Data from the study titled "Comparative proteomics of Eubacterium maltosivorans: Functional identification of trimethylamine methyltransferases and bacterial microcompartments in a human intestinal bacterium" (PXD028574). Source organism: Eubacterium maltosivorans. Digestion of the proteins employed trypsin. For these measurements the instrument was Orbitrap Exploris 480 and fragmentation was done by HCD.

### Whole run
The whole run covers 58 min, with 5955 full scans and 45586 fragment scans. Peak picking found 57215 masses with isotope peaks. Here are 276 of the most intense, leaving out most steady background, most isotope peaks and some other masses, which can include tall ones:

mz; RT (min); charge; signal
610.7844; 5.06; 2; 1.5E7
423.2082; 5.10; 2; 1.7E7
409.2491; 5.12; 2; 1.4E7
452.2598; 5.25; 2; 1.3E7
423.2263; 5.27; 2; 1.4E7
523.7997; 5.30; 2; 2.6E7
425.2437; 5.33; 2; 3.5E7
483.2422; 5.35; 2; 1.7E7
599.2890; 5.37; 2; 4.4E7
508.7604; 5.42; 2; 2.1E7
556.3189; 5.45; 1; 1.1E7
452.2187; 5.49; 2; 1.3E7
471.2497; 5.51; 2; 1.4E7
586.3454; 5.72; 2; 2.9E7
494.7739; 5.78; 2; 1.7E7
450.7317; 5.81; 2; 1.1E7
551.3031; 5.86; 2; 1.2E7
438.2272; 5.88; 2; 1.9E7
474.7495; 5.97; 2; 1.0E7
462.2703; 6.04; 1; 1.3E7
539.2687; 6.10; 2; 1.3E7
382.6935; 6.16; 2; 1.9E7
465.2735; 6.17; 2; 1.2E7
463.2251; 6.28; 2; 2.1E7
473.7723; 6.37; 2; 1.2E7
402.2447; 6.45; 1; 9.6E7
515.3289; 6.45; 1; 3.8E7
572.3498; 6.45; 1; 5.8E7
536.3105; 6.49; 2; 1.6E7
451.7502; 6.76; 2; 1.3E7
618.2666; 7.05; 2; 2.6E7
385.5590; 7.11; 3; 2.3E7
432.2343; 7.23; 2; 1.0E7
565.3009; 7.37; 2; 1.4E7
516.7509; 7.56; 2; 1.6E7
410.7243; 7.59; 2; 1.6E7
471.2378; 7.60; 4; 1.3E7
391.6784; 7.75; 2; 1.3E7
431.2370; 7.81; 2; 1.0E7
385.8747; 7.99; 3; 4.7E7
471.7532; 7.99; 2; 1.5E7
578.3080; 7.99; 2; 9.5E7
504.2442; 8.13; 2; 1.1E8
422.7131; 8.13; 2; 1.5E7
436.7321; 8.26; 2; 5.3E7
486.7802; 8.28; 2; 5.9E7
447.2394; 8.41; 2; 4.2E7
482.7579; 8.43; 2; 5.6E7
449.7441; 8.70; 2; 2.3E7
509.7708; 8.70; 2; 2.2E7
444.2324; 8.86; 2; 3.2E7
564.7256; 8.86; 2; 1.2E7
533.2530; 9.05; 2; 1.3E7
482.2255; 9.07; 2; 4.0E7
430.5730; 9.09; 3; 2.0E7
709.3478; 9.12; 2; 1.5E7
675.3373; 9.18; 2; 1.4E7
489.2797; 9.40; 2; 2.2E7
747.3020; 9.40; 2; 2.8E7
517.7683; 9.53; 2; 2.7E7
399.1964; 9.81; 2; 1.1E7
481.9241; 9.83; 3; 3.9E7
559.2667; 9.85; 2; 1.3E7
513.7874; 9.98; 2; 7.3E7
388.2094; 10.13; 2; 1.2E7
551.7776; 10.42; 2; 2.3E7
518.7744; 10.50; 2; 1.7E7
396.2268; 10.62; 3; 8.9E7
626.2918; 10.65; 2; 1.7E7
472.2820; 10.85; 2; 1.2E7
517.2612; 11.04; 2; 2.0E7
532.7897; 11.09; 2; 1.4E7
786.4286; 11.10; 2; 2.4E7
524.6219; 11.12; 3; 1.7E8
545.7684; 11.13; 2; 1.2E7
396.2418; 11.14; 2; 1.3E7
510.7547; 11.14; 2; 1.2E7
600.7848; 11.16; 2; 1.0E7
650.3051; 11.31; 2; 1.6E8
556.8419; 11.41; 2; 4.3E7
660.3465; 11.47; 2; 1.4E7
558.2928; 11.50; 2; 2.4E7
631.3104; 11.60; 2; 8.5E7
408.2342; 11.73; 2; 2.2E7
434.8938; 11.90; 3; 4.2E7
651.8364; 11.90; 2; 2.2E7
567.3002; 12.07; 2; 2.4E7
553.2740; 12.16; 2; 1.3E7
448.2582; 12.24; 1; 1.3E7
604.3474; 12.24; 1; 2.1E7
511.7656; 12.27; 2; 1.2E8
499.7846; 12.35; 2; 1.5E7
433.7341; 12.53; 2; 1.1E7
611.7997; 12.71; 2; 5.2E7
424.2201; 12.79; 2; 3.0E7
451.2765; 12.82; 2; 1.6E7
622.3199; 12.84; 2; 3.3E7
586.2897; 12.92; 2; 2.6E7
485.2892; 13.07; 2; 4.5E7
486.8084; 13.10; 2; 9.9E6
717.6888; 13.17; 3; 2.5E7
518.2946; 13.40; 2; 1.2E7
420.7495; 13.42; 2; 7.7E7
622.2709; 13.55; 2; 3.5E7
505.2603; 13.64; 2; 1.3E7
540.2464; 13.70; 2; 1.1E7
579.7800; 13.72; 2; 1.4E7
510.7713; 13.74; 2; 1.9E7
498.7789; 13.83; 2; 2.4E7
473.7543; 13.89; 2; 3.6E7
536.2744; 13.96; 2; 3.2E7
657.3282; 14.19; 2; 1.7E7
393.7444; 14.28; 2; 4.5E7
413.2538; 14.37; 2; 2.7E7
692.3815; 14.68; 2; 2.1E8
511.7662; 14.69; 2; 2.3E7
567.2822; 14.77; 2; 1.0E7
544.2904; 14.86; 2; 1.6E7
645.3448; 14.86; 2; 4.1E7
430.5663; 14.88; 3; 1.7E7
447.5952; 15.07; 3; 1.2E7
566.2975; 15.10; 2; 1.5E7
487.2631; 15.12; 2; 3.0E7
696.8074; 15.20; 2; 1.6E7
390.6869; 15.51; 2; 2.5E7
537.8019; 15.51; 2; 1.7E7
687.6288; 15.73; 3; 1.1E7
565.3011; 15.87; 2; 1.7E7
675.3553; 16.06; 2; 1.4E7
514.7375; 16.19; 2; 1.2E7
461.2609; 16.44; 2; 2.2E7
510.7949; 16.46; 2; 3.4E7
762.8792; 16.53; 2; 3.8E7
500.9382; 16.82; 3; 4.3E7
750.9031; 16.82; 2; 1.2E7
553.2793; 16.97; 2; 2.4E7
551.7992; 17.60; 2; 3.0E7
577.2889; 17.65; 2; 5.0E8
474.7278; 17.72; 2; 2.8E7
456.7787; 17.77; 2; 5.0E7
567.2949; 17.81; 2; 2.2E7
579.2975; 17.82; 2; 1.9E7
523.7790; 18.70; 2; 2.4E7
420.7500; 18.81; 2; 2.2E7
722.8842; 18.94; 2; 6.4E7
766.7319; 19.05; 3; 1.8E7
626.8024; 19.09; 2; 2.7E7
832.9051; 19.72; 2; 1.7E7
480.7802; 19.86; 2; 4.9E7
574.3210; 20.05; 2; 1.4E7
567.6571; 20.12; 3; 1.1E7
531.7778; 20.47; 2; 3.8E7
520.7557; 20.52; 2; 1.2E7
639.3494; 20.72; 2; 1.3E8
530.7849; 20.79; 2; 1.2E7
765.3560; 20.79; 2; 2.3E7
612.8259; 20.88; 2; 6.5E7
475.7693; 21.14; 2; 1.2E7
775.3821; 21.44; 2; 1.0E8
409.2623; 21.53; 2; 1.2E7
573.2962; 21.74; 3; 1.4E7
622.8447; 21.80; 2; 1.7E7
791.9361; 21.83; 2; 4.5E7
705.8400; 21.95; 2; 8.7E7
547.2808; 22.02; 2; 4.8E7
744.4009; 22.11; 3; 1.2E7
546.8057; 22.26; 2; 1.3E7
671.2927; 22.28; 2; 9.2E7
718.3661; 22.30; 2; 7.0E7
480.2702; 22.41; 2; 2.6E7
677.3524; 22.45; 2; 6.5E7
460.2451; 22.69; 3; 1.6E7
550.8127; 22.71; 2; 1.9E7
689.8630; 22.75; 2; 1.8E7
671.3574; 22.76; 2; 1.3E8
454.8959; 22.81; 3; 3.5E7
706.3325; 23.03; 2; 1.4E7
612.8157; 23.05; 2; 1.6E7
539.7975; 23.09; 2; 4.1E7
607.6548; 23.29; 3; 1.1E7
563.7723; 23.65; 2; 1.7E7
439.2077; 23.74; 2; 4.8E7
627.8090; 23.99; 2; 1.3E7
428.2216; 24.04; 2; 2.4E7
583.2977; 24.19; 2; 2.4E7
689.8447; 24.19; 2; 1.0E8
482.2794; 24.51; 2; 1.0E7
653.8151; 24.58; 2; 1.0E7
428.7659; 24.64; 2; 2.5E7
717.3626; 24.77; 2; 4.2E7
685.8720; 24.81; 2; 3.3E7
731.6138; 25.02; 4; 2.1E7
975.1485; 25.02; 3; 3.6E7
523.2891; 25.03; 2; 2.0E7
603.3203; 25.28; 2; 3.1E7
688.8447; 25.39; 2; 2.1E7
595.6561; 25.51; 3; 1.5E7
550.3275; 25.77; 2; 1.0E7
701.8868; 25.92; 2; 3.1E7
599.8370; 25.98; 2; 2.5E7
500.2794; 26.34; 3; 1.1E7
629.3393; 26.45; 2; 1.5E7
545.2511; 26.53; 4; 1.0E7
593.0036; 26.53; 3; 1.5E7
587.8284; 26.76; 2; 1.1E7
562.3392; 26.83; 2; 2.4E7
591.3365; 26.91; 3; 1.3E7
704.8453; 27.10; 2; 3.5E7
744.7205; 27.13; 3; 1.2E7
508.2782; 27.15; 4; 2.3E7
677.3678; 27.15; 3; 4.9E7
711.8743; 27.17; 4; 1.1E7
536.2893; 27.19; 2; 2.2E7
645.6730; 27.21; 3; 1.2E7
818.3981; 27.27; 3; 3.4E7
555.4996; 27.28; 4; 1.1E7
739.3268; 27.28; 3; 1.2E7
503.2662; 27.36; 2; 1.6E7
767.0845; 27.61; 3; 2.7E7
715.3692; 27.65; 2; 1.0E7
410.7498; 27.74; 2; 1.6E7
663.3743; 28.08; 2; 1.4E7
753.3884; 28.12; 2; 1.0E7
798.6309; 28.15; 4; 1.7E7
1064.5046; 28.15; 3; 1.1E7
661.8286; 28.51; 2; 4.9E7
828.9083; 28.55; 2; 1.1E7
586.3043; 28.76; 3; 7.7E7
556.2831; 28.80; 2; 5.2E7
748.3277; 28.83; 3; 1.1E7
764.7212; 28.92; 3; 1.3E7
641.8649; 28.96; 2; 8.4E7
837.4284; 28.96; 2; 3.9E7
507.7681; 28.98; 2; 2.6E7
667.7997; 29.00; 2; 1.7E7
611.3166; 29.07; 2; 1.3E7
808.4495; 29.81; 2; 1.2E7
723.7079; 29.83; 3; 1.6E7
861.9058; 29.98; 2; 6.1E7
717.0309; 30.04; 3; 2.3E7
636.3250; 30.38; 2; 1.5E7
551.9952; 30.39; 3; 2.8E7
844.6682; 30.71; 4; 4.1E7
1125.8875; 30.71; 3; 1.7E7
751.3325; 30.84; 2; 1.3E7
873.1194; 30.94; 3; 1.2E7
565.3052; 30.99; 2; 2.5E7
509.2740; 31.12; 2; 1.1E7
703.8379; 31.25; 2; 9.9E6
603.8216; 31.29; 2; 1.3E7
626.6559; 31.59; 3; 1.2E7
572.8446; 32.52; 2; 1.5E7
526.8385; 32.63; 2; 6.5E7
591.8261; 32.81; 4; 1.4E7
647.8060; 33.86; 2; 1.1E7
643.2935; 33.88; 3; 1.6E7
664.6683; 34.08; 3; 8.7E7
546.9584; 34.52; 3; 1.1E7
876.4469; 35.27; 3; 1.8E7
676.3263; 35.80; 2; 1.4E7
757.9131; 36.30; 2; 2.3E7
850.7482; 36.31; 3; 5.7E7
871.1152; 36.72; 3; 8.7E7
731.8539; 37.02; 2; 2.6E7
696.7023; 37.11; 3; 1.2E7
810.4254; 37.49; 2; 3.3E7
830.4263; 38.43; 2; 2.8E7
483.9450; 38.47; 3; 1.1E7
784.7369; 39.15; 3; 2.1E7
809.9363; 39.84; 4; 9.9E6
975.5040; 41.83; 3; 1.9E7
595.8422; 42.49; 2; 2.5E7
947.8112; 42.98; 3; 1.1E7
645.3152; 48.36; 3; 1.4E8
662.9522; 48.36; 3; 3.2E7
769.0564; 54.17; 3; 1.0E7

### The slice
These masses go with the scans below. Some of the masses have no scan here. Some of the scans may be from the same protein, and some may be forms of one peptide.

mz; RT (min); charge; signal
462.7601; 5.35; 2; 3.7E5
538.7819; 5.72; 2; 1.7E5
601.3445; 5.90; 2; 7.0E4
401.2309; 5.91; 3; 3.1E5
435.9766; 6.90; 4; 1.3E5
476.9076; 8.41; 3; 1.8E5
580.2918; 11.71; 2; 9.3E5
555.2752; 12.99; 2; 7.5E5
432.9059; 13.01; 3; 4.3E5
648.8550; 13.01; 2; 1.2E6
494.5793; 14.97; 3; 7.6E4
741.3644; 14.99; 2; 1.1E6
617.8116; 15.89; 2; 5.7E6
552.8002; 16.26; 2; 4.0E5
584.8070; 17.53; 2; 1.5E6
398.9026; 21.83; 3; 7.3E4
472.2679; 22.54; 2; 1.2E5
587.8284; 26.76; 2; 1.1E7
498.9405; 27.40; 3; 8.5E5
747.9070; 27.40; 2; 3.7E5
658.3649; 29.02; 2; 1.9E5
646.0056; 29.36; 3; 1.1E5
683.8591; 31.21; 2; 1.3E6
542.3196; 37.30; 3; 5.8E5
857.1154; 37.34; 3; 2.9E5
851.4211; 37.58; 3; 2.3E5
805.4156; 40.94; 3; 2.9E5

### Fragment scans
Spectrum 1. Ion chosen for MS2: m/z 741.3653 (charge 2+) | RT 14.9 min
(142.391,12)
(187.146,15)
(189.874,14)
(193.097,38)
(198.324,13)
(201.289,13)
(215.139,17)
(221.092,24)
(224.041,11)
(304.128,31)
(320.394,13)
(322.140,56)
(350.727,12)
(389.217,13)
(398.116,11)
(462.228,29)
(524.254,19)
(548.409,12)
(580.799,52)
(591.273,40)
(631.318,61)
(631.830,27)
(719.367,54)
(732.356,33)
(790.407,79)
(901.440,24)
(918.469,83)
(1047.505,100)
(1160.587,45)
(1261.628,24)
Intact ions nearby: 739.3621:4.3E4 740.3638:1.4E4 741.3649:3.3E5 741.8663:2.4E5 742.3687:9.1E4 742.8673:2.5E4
Proposed sequence: GYTLEQAKEEASR, probability 0.99
Assignments:
193.097  a2+
215.139  int. TL
221.092  b2+
304.128  b3-H2O+
322.140  b3+
462.228  y4+
524.254  y9++
580.799  y10++
591.273  y5+
631.318  y11++
719.367  y6+
732.356  precursor-H2O++
790.407  y7+
901.440  y8-NH3+
918.469  y8+
1047.505  y9+
1160.587  y10+
1261.628  y11+

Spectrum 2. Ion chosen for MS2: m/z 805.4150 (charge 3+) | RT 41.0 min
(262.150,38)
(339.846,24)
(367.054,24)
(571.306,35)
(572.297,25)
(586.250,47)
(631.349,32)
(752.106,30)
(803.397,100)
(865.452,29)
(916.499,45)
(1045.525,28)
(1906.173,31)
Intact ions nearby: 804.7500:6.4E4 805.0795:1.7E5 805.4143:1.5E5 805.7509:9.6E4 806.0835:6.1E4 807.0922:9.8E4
Proposed sequence: VLQTEIPELMDVEIGDQIQSR via the M+1 peak, probability 0.90
Assignments:
262.150  y2+
571.306  b5+
586.250  int. PELMD
631.349  y5+
803.397  y7+
1045.525  y9+

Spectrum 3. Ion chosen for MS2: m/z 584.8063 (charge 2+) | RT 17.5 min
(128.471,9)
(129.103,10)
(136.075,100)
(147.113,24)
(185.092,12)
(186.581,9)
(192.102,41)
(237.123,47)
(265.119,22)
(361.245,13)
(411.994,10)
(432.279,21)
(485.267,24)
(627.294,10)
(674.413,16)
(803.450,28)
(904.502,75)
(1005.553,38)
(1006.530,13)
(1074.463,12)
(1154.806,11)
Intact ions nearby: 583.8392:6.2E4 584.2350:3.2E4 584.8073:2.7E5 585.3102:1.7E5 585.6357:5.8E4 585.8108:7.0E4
Proposed sequence: YTTEEIATIK, probability 0.99
Assignments:
129.103  y1-H2O+
136.075  Imm-Y
147.113  y1+
237.123  a2+
265.119  b2+
361.245  y3+
432.279  y4+
674.413  y6+
803.450  y7+
904.502  y8+
1005.553  y9+

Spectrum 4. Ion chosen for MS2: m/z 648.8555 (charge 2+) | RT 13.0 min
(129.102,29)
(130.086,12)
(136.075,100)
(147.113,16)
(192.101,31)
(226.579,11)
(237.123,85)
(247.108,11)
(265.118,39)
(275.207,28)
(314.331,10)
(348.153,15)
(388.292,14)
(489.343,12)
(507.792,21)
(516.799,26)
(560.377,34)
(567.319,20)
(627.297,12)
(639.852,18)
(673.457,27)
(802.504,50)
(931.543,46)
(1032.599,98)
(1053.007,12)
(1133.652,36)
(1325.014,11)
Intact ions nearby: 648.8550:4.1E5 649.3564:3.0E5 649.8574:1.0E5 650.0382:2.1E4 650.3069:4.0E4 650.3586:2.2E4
Compared with scan 3, the neutral mass is about 128.10 Da heavier. Shared peaks include scan 3's b2+ and y1+. Shifted by that mass: scan 3's y3+ to 489.343 (y4+ here), y4+ to 560.377 (y5+ here), y6+ to 802.504 (y7+ here), y7+ to 931.543 (y8+ here), y8+ to 1032.599 (y9+ here).
Proposed sequence: YTTEEIATIKK, probability 0.99
Assignments:
129.102  y1-H2O+
130.086  y1-NH3+
136.075  Imm-Y
147.113  y1+
237.123  a2+
247.108  b2-H2O+
265.118  b2+
275.207  y2+
348.153  b3-H2O+
388.292  y3+
489.343  y4+
507.792  y9-H2O++
516.799  y9++
560.377  y5+
567.319  y10++
639.852  precursor-H2O++
673.457  y6+
802.504  y7+
931.543  y8+
1032.599  y9+
1133.652  y10+

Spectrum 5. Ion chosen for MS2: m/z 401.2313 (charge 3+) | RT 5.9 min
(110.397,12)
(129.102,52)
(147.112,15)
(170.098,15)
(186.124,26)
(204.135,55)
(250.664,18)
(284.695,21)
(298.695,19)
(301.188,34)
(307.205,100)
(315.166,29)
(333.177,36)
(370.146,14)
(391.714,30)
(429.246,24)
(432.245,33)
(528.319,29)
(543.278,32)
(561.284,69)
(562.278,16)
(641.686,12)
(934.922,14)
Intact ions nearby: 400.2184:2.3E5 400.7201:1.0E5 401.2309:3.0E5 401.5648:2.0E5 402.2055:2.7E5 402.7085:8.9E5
Proposed sequence: GKKDVIEVEGK, probability 0.99
Assignments:
129.102  y1-H2O+
147.112  y1+
186.124  b2+
204.135  y2+
315.166  y3-H2O+
333.177  y3+
429.246  b4+
432.245  y4+
528.319  b5+
543.278  y5-H2O+
561.284  y5+

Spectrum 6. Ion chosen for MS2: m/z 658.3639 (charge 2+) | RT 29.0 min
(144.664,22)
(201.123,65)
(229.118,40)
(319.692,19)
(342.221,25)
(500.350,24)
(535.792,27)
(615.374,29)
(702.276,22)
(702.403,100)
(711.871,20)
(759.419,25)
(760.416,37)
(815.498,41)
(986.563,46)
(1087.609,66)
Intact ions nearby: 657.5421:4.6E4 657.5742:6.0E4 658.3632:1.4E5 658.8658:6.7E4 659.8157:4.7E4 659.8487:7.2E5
Proposed sequence: EVTGNLSDVLLR, probability 0.99
Assignments:
201.123  a2+
229.118  b2+
500.350  y4+
535.792  y10-NH3++
615.374  y5+
702.403  y6+
815.498  y7+
986.563  y9+
1087.609  y10+

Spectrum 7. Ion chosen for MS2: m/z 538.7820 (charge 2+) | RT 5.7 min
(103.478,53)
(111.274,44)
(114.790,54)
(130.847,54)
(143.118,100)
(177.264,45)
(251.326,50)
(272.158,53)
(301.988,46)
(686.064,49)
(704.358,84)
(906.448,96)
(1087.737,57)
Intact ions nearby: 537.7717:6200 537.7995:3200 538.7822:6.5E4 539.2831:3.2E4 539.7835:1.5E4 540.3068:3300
Proposed sequence: AVTTGVNASEK, probability 0.90
Assignments:
143.118  a2+
272.158  b3+
704.358  y7+
906.448  y9+

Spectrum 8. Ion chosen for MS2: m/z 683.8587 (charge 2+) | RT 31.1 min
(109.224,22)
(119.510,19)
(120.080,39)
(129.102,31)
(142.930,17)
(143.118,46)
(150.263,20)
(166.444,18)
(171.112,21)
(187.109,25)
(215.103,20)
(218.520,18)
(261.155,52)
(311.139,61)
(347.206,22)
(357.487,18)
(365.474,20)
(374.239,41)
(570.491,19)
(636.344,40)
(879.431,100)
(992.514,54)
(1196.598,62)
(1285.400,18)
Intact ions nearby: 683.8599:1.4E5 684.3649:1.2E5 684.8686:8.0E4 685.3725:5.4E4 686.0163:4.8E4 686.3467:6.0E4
Proposed sequence: AVGFINEYLQGR, probability 0.90
Assignments:
120.080  Imm-F
143.118  a2+
171.112  b2+
636.344  y5+
879.431  y7+
992.514  y8+
1196.598  y10+

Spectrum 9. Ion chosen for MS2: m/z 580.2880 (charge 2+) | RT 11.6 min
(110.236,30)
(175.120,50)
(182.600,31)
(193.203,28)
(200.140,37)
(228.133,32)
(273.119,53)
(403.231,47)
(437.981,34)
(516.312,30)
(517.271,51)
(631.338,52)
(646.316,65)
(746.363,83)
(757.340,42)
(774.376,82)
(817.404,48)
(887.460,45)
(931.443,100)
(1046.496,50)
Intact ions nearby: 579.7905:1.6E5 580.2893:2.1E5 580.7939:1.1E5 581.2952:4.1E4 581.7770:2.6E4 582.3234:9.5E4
Proposed sequence: GTNLQENLDR, probability 0.99
Assignments:
175.120  y1+
200.140  int. NL-CO
228.133  int. NL
273.119  b3+
403.231  y3+
517.271  y4+
646.316  y5+
757.340  b7+
774.376  y6+
887.460  y7+

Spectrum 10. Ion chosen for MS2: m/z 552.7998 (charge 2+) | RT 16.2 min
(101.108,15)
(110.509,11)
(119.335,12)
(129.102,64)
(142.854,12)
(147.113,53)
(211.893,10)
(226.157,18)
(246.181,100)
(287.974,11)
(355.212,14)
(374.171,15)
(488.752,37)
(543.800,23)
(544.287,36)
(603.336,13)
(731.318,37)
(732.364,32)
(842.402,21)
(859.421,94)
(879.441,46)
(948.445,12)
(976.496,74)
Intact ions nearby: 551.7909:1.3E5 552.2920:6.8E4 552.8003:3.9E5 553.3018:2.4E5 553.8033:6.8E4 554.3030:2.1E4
Proposed sequence: KPFEIEDVK, probability 0.99
Assignments:
101.108  a1+
129.102  y1-H2O+
147.113  y1+
226.157  b2+
246.181  y2+
355.212  b3-H2O+
374.171  int. PFE
488.752  y8++
543.800  precursor-H2O++
544.287  precursor-NH3++
603.336  y5+
731.318  int. PFEIED
732.364  y6+
842.402  b7-NH3+
859.421  b7+
879.441  y7+
976.496  y8+

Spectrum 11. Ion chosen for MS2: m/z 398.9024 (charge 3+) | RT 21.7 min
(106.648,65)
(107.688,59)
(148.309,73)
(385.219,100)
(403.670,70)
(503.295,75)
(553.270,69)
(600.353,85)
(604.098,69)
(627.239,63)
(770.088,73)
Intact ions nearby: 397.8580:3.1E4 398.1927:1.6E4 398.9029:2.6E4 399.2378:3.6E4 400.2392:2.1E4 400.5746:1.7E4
Proposed sequence: DRLPLPASIGR, probability 0.90
Assignments:
385.219  b3+
503.295  y5+
600.353  y6+

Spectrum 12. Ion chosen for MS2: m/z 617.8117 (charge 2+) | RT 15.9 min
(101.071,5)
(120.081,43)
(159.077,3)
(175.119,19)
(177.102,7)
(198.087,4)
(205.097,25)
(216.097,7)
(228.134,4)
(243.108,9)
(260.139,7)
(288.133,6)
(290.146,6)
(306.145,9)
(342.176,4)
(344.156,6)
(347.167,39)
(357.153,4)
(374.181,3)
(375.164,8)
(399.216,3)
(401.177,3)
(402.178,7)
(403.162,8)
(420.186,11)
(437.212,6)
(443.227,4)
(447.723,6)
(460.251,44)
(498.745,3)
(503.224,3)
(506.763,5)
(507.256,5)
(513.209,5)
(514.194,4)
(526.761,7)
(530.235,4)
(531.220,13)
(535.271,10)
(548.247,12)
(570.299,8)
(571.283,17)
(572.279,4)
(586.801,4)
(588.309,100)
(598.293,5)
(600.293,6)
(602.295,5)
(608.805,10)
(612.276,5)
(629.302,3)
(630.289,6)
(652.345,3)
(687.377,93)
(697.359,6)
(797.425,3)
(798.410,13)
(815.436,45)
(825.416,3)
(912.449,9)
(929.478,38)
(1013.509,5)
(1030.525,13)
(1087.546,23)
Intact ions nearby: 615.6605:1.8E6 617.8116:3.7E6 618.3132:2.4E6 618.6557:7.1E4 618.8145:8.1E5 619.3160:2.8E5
Proposed sequence: FGTNQVQLGDR, probability 0.99
Assignments:
101.071  Imm-Q
120.081  Imm-F
159.077  int. GT
175.119  y1+
177.102  a2+
198.087  int. TN-H2O
205.097  b2+
216.097  int. TN
228.134  int. QV
243.108  int. NQ
288.133  b3-H2O+
290.146  y2+
306.145  b3+
342.176  int. NQV
344.156  int. TNQ
347.167  y3+
399.216  y7-H2O++
401.177  int. GTNQ
402.178  b4-H2O+
403.162  b4-NH3+
420.186  b4+
443.227  y4-NH3+
460.251  y4+
506.763  y9-H2O++
507.256  y9-NH3++
530.235  b5-H2O+
531.220  b5-NH3+
535.271  y10-H2O++
548.247  b5+
570.299  y5-H2O+
571.283  y5-NH3+
588.309  y5+
608.805  precursor-H2O++
629.302  b6-H2O+
630.289  b6-NH3+
687.377  y6+
797.425  y7-H2O+
798.410  y7-NH3+
815.436  y7+
912.449  y8-NH3+
929.478  y8+
1013.509  y9-NH3+
1030.525  y9+
1087.546  y10+

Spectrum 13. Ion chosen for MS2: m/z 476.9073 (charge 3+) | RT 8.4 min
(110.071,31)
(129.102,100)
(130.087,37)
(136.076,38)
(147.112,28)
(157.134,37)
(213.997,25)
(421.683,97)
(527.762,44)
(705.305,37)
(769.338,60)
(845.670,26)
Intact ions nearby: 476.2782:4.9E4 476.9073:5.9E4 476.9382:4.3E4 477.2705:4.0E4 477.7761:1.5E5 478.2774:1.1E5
Proposed sequence: RC(+71.04)ESSAHLVPMK, probability 0.35
Assignments:
110.071  Imm-H
129.102  y1-H2O+
130.087  y1-NH3+
147.112  y1+
421.683  b7++
527.762  b9++
705.305  b6+

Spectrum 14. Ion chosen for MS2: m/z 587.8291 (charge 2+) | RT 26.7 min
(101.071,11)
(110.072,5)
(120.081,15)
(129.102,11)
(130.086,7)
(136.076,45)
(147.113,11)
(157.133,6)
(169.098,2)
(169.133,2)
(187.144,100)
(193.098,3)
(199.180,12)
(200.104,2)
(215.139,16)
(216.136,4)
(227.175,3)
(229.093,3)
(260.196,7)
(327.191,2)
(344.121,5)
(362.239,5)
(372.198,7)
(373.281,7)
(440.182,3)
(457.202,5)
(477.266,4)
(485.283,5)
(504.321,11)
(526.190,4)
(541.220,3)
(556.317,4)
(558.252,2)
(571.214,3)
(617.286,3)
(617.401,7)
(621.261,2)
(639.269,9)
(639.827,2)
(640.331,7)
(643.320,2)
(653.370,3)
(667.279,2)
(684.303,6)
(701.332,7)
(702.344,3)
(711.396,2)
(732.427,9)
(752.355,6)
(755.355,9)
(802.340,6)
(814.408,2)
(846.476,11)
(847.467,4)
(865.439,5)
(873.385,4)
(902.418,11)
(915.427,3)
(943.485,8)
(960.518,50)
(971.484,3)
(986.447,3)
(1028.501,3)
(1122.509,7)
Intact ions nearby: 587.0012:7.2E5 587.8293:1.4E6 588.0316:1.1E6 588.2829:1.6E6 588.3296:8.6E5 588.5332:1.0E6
Proposed sequence: unidentified
Several fragments fit a peptide of similar m/z: IIGDHTDLYAQGYFDYDSKK/4 at m/z 588.03, with y1+ 147.113, b2+ 227.175, y3+ 362.239, y4+ 477.266, y5+ 640.331, b7+ 752.355, y6+ 755.355, b8+ 865.439, b9+ 1028.501, y9+ 1122.509

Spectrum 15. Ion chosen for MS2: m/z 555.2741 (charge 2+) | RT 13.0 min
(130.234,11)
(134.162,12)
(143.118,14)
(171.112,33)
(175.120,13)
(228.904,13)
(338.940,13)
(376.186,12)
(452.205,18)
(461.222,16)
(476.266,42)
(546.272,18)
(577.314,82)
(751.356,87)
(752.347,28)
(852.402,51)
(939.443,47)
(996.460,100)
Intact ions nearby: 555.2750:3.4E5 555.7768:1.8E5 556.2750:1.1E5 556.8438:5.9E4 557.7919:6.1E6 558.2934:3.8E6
Proposed sequence: LGSTC(+71.04)TGMIR, probability 0.90
Assignments:
143.118  a2+
171.112  b2+
175.120  y1+
376.186  y6++
461.222  y8-H2O++
476.266  y4+
546.272  precursor-H2O++
577.314  y5+
751.356  y6+
852.402  y7+
939.443  y8+
996.460  y9+

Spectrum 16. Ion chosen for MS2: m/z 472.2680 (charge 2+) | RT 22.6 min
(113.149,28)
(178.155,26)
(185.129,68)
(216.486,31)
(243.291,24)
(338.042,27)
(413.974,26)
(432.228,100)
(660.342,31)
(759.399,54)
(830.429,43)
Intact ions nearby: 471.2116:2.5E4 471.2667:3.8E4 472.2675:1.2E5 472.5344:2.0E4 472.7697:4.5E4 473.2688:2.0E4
Proposed sequence: IAVLDPMGK, probability 0.99
Assignments:
185.129  b2+
432.228  y4+
660.342  y6+
759.399  y7+
830.429  y8+

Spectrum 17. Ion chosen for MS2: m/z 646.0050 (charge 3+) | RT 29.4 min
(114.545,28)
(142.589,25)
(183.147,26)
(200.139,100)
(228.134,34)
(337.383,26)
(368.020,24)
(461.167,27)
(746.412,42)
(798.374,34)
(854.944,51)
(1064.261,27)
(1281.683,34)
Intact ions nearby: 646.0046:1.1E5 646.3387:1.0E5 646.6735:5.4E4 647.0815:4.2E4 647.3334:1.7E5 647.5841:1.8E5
Proposed sequence: NLCNPIEIIKDENGHVK, probability 0.90
Assignments:
200.139  a2+
228.134  b2+
746.412  y13++
798.374  y7+
854.944  y15++
1281.683  y11+

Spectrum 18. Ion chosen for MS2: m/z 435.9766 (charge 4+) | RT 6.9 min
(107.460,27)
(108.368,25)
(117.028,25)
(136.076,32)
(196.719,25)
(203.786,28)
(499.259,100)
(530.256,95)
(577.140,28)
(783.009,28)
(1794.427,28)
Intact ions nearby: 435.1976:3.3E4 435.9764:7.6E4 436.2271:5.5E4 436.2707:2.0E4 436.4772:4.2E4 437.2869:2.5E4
Proposed sequence: YKRPPM(+15.99)AHLTPEER, probability 0.60
Assignments:
136.076  Imm-Y
499.259  b8++
530.256  y4+

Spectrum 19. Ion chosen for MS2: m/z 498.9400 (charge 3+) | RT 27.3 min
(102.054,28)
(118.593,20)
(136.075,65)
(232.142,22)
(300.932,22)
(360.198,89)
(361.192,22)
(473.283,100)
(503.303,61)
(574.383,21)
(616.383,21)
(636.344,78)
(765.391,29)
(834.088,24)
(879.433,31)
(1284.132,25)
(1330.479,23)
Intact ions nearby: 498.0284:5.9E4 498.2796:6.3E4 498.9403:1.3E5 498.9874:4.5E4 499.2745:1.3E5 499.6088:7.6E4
Proposed sequence: KAVGFINEYLQGR, probability 0.99
Assignments:
102.054  Imm-E
136.075  Imm-Y
232.142  y2+
360.198  y3+
473.283  y4+
503.303  b5+
616.383  b6+
636.344  y5+
765.391  y6+
879.433  y7+

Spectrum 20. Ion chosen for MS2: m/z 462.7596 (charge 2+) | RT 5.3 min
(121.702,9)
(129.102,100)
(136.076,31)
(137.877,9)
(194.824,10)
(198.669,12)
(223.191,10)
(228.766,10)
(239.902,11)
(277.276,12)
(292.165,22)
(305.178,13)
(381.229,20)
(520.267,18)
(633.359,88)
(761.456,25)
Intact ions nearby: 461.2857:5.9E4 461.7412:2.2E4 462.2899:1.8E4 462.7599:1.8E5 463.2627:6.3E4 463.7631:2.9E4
Proposed sequence: YKLSQASK, probability 0.99
Assignments:
129.102  y1-H2O+
136.076  Imm-Y
292.165  b2+
305.178  y3+
381.229  y7++
520.267  y5+
633.359  y6+
761.456  y7+

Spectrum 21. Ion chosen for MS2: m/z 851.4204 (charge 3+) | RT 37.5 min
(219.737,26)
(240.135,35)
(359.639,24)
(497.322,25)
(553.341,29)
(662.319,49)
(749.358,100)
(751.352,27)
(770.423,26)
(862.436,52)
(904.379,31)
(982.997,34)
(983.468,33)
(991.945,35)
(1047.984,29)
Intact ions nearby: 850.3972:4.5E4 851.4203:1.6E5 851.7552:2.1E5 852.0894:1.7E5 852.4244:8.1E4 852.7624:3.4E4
Proposed sequence: VASISLPTSCASAGTQCLISGWGNTK, probability 0.60
Assignments:
240.135  b3-H2O+
553.341  b6-H2O+
662.319  y6+
749.358  y7+
862.436  y8+
1047.984  y21++

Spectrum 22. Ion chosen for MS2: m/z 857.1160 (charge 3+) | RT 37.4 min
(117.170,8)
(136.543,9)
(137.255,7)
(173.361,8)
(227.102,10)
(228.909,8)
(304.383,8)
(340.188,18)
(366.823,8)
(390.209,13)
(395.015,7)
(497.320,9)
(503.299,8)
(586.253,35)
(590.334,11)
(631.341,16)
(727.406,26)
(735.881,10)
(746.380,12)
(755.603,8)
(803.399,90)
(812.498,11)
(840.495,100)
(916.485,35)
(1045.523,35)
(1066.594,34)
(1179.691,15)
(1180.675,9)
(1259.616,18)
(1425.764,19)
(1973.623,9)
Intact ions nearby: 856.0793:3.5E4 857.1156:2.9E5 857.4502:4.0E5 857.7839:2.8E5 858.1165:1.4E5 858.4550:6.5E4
Proposed sequence: RVLQTEIPELMDVEIGDQIQSR, probability 0.99
Assignments:
227.102  int. PE
340.188  int. EIP
390.209  y3+
497.320  b4+
503.299  y4+
586.253  int. PELMD
590.334  b10++
631.341  y5+
727.406  b6+
746.380  y6+
803.399  y7+
812.498  a7+
840.495  b7+
916.485  y8+
1045.523  y9+
1066.594  b9+
1179.691  b10+
1259.616  y11+
1425.764  b12+

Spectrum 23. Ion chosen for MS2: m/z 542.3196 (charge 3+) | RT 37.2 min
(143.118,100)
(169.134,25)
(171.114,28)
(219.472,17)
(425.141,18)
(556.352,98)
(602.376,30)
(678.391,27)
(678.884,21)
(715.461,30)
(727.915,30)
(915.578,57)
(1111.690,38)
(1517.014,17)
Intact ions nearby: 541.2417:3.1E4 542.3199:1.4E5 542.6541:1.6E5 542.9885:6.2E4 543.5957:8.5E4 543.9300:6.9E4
Proposed sequence: GLVDEPVSILWLKR, probability 0.90
Assignments:
143.118  a2+
171.114  b2+
556.352  y9++
602.376  y4+
678.391  y11++
715.461  y5+
727.915  y12++
915.578  y7+
1111.690  y9+

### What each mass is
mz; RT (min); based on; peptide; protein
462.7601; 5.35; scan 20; YKLSQASK; 4Fe-4S dicluster domain-containing protein (A0A4P9C6H4)
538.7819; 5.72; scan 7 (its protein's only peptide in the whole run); AVTTGVNASEK; rnfG (rests on one peptide)
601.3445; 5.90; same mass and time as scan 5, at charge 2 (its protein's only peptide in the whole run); GKKDVIEVEGK; infA (rests on one peptide)
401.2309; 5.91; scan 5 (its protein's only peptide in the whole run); GKKDVIEVEGK; infA (rests on one peptide)
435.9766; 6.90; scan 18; YKRPPM(+15.99)AHLTPEER (uncertain); 4Fe-4S dicluster domain-containing protein (A0A4P9C6H4), if the peptide is right
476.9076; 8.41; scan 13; RC(+71.04)ESSAHLVPMK (only a guess); 4Fe-4S dicluster domain-containing protein (A0A4P9C6H4), if the peptide is right
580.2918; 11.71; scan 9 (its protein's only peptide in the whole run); GTNLQENLDR; accA (rests on one peptide)
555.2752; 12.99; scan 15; LGSTC(+71.04)TGMIR; 4Fe-4S dicluster domain-containing protein (A0A4P9C6H4)
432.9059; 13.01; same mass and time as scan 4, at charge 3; YTTEEIATIKK; 4Fe-4S dicluster domain-containing protein (A0A4P9C6H4)
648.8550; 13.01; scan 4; YTTEEIATIKK; 4Fe-4S dicluster domain-containing protein (A0A4P9C6H4)
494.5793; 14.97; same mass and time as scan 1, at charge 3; GYTLEQAKEEASR; 4Fe-4S dicluster domain-containing protein (A0A4P9C6H4)
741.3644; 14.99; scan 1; GYTLEQAKEEASR; 4Fe-4S dicluster domain-containing protein (A0A4P9C6H4)
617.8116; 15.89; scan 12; FGTNQVQLGDR; 4Fe-4S dicluster domain-containing protein (A0A4P9C6H4)
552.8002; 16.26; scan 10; KPFEIEDVK; asd
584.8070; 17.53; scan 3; YTTEEIATIK; 4Fe-4S dicluster domain-containing protein (A0A4P9C6H4)
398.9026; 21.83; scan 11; DRLPLPASIGR; 4Fe-4S dicluster domain-containing protein (A0A4P9C6H4)
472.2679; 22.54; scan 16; IAVLDPMGK; RNA-binding transcriptional accessory protein (A0A4P9CAJ4)
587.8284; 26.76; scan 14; unlabelled; -
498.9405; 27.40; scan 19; KAVGFINEYLQGR; 4Fe-4S dicluster domain-containing protein (A0A4P9C6H4)
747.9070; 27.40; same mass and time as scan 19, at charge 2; KAVGFINEYLQGR; 4Fe-4S dicluster domain-containing protein (A0A4P9C6H4)
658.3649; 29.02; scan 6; EVTGNLSDVLLR; RNA-binding transcriptional accessory protein (A0A4P9CAJ4)
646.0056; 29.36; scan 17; NLCNPIEIIKDENGHVK; 4Fe-4S dicluster domain-containing protein (A0A4P9C6H4)
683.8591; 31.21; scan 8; AVGFINEYLQGR; 4Fe-4S dicluster domain-containing protein (A0A4P9C6H4)
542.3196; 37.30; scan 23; GLVDEPVSILWLKR; 4Fe-4S dicluster domain-containing protein (A0A4P9C6H4)
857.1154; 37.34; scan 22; RVLQTEIPELMDVEIGDQIQSR; 4Fe-4S dicluster domain-containing protein (A0A4P9C6H4)
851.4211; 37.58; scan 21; VASISLPTSCASAGTQCLISGWGNTK (uncertain); PRSS1 of Bos taurus, a contaminant, if the peptide is right
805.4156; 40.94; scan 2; VLQTEIPELMDVEIGDQIQSR via the M+1 peak; 4Fe-4S dicluster domain-containing protein (A0A4P9C6H4)

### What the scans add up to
- Scans 1, 2, 3, 4, 8, 11, 12, 15, 17, 19, 20, 22 and 23: 13 peptides of 4Fe-4S dicluster domain-containing protein (CPZ25_006590, A0A4P9C6H4). These scans cover residues 135-145, 158-171, 379-395, 491-503, 552-564, 735-745, 794-804, 860-867 and 1096-1127 of its 1168 residues. Scans 13 and 18 may belong here too.
- Scans 6 and 16: 2 peptides of RNA-binding transcriptional accessory protein (CPZ25_015100, A0A4P9CAJ4). These scans cover residues 41-52 and 330-338 of its 716 residues.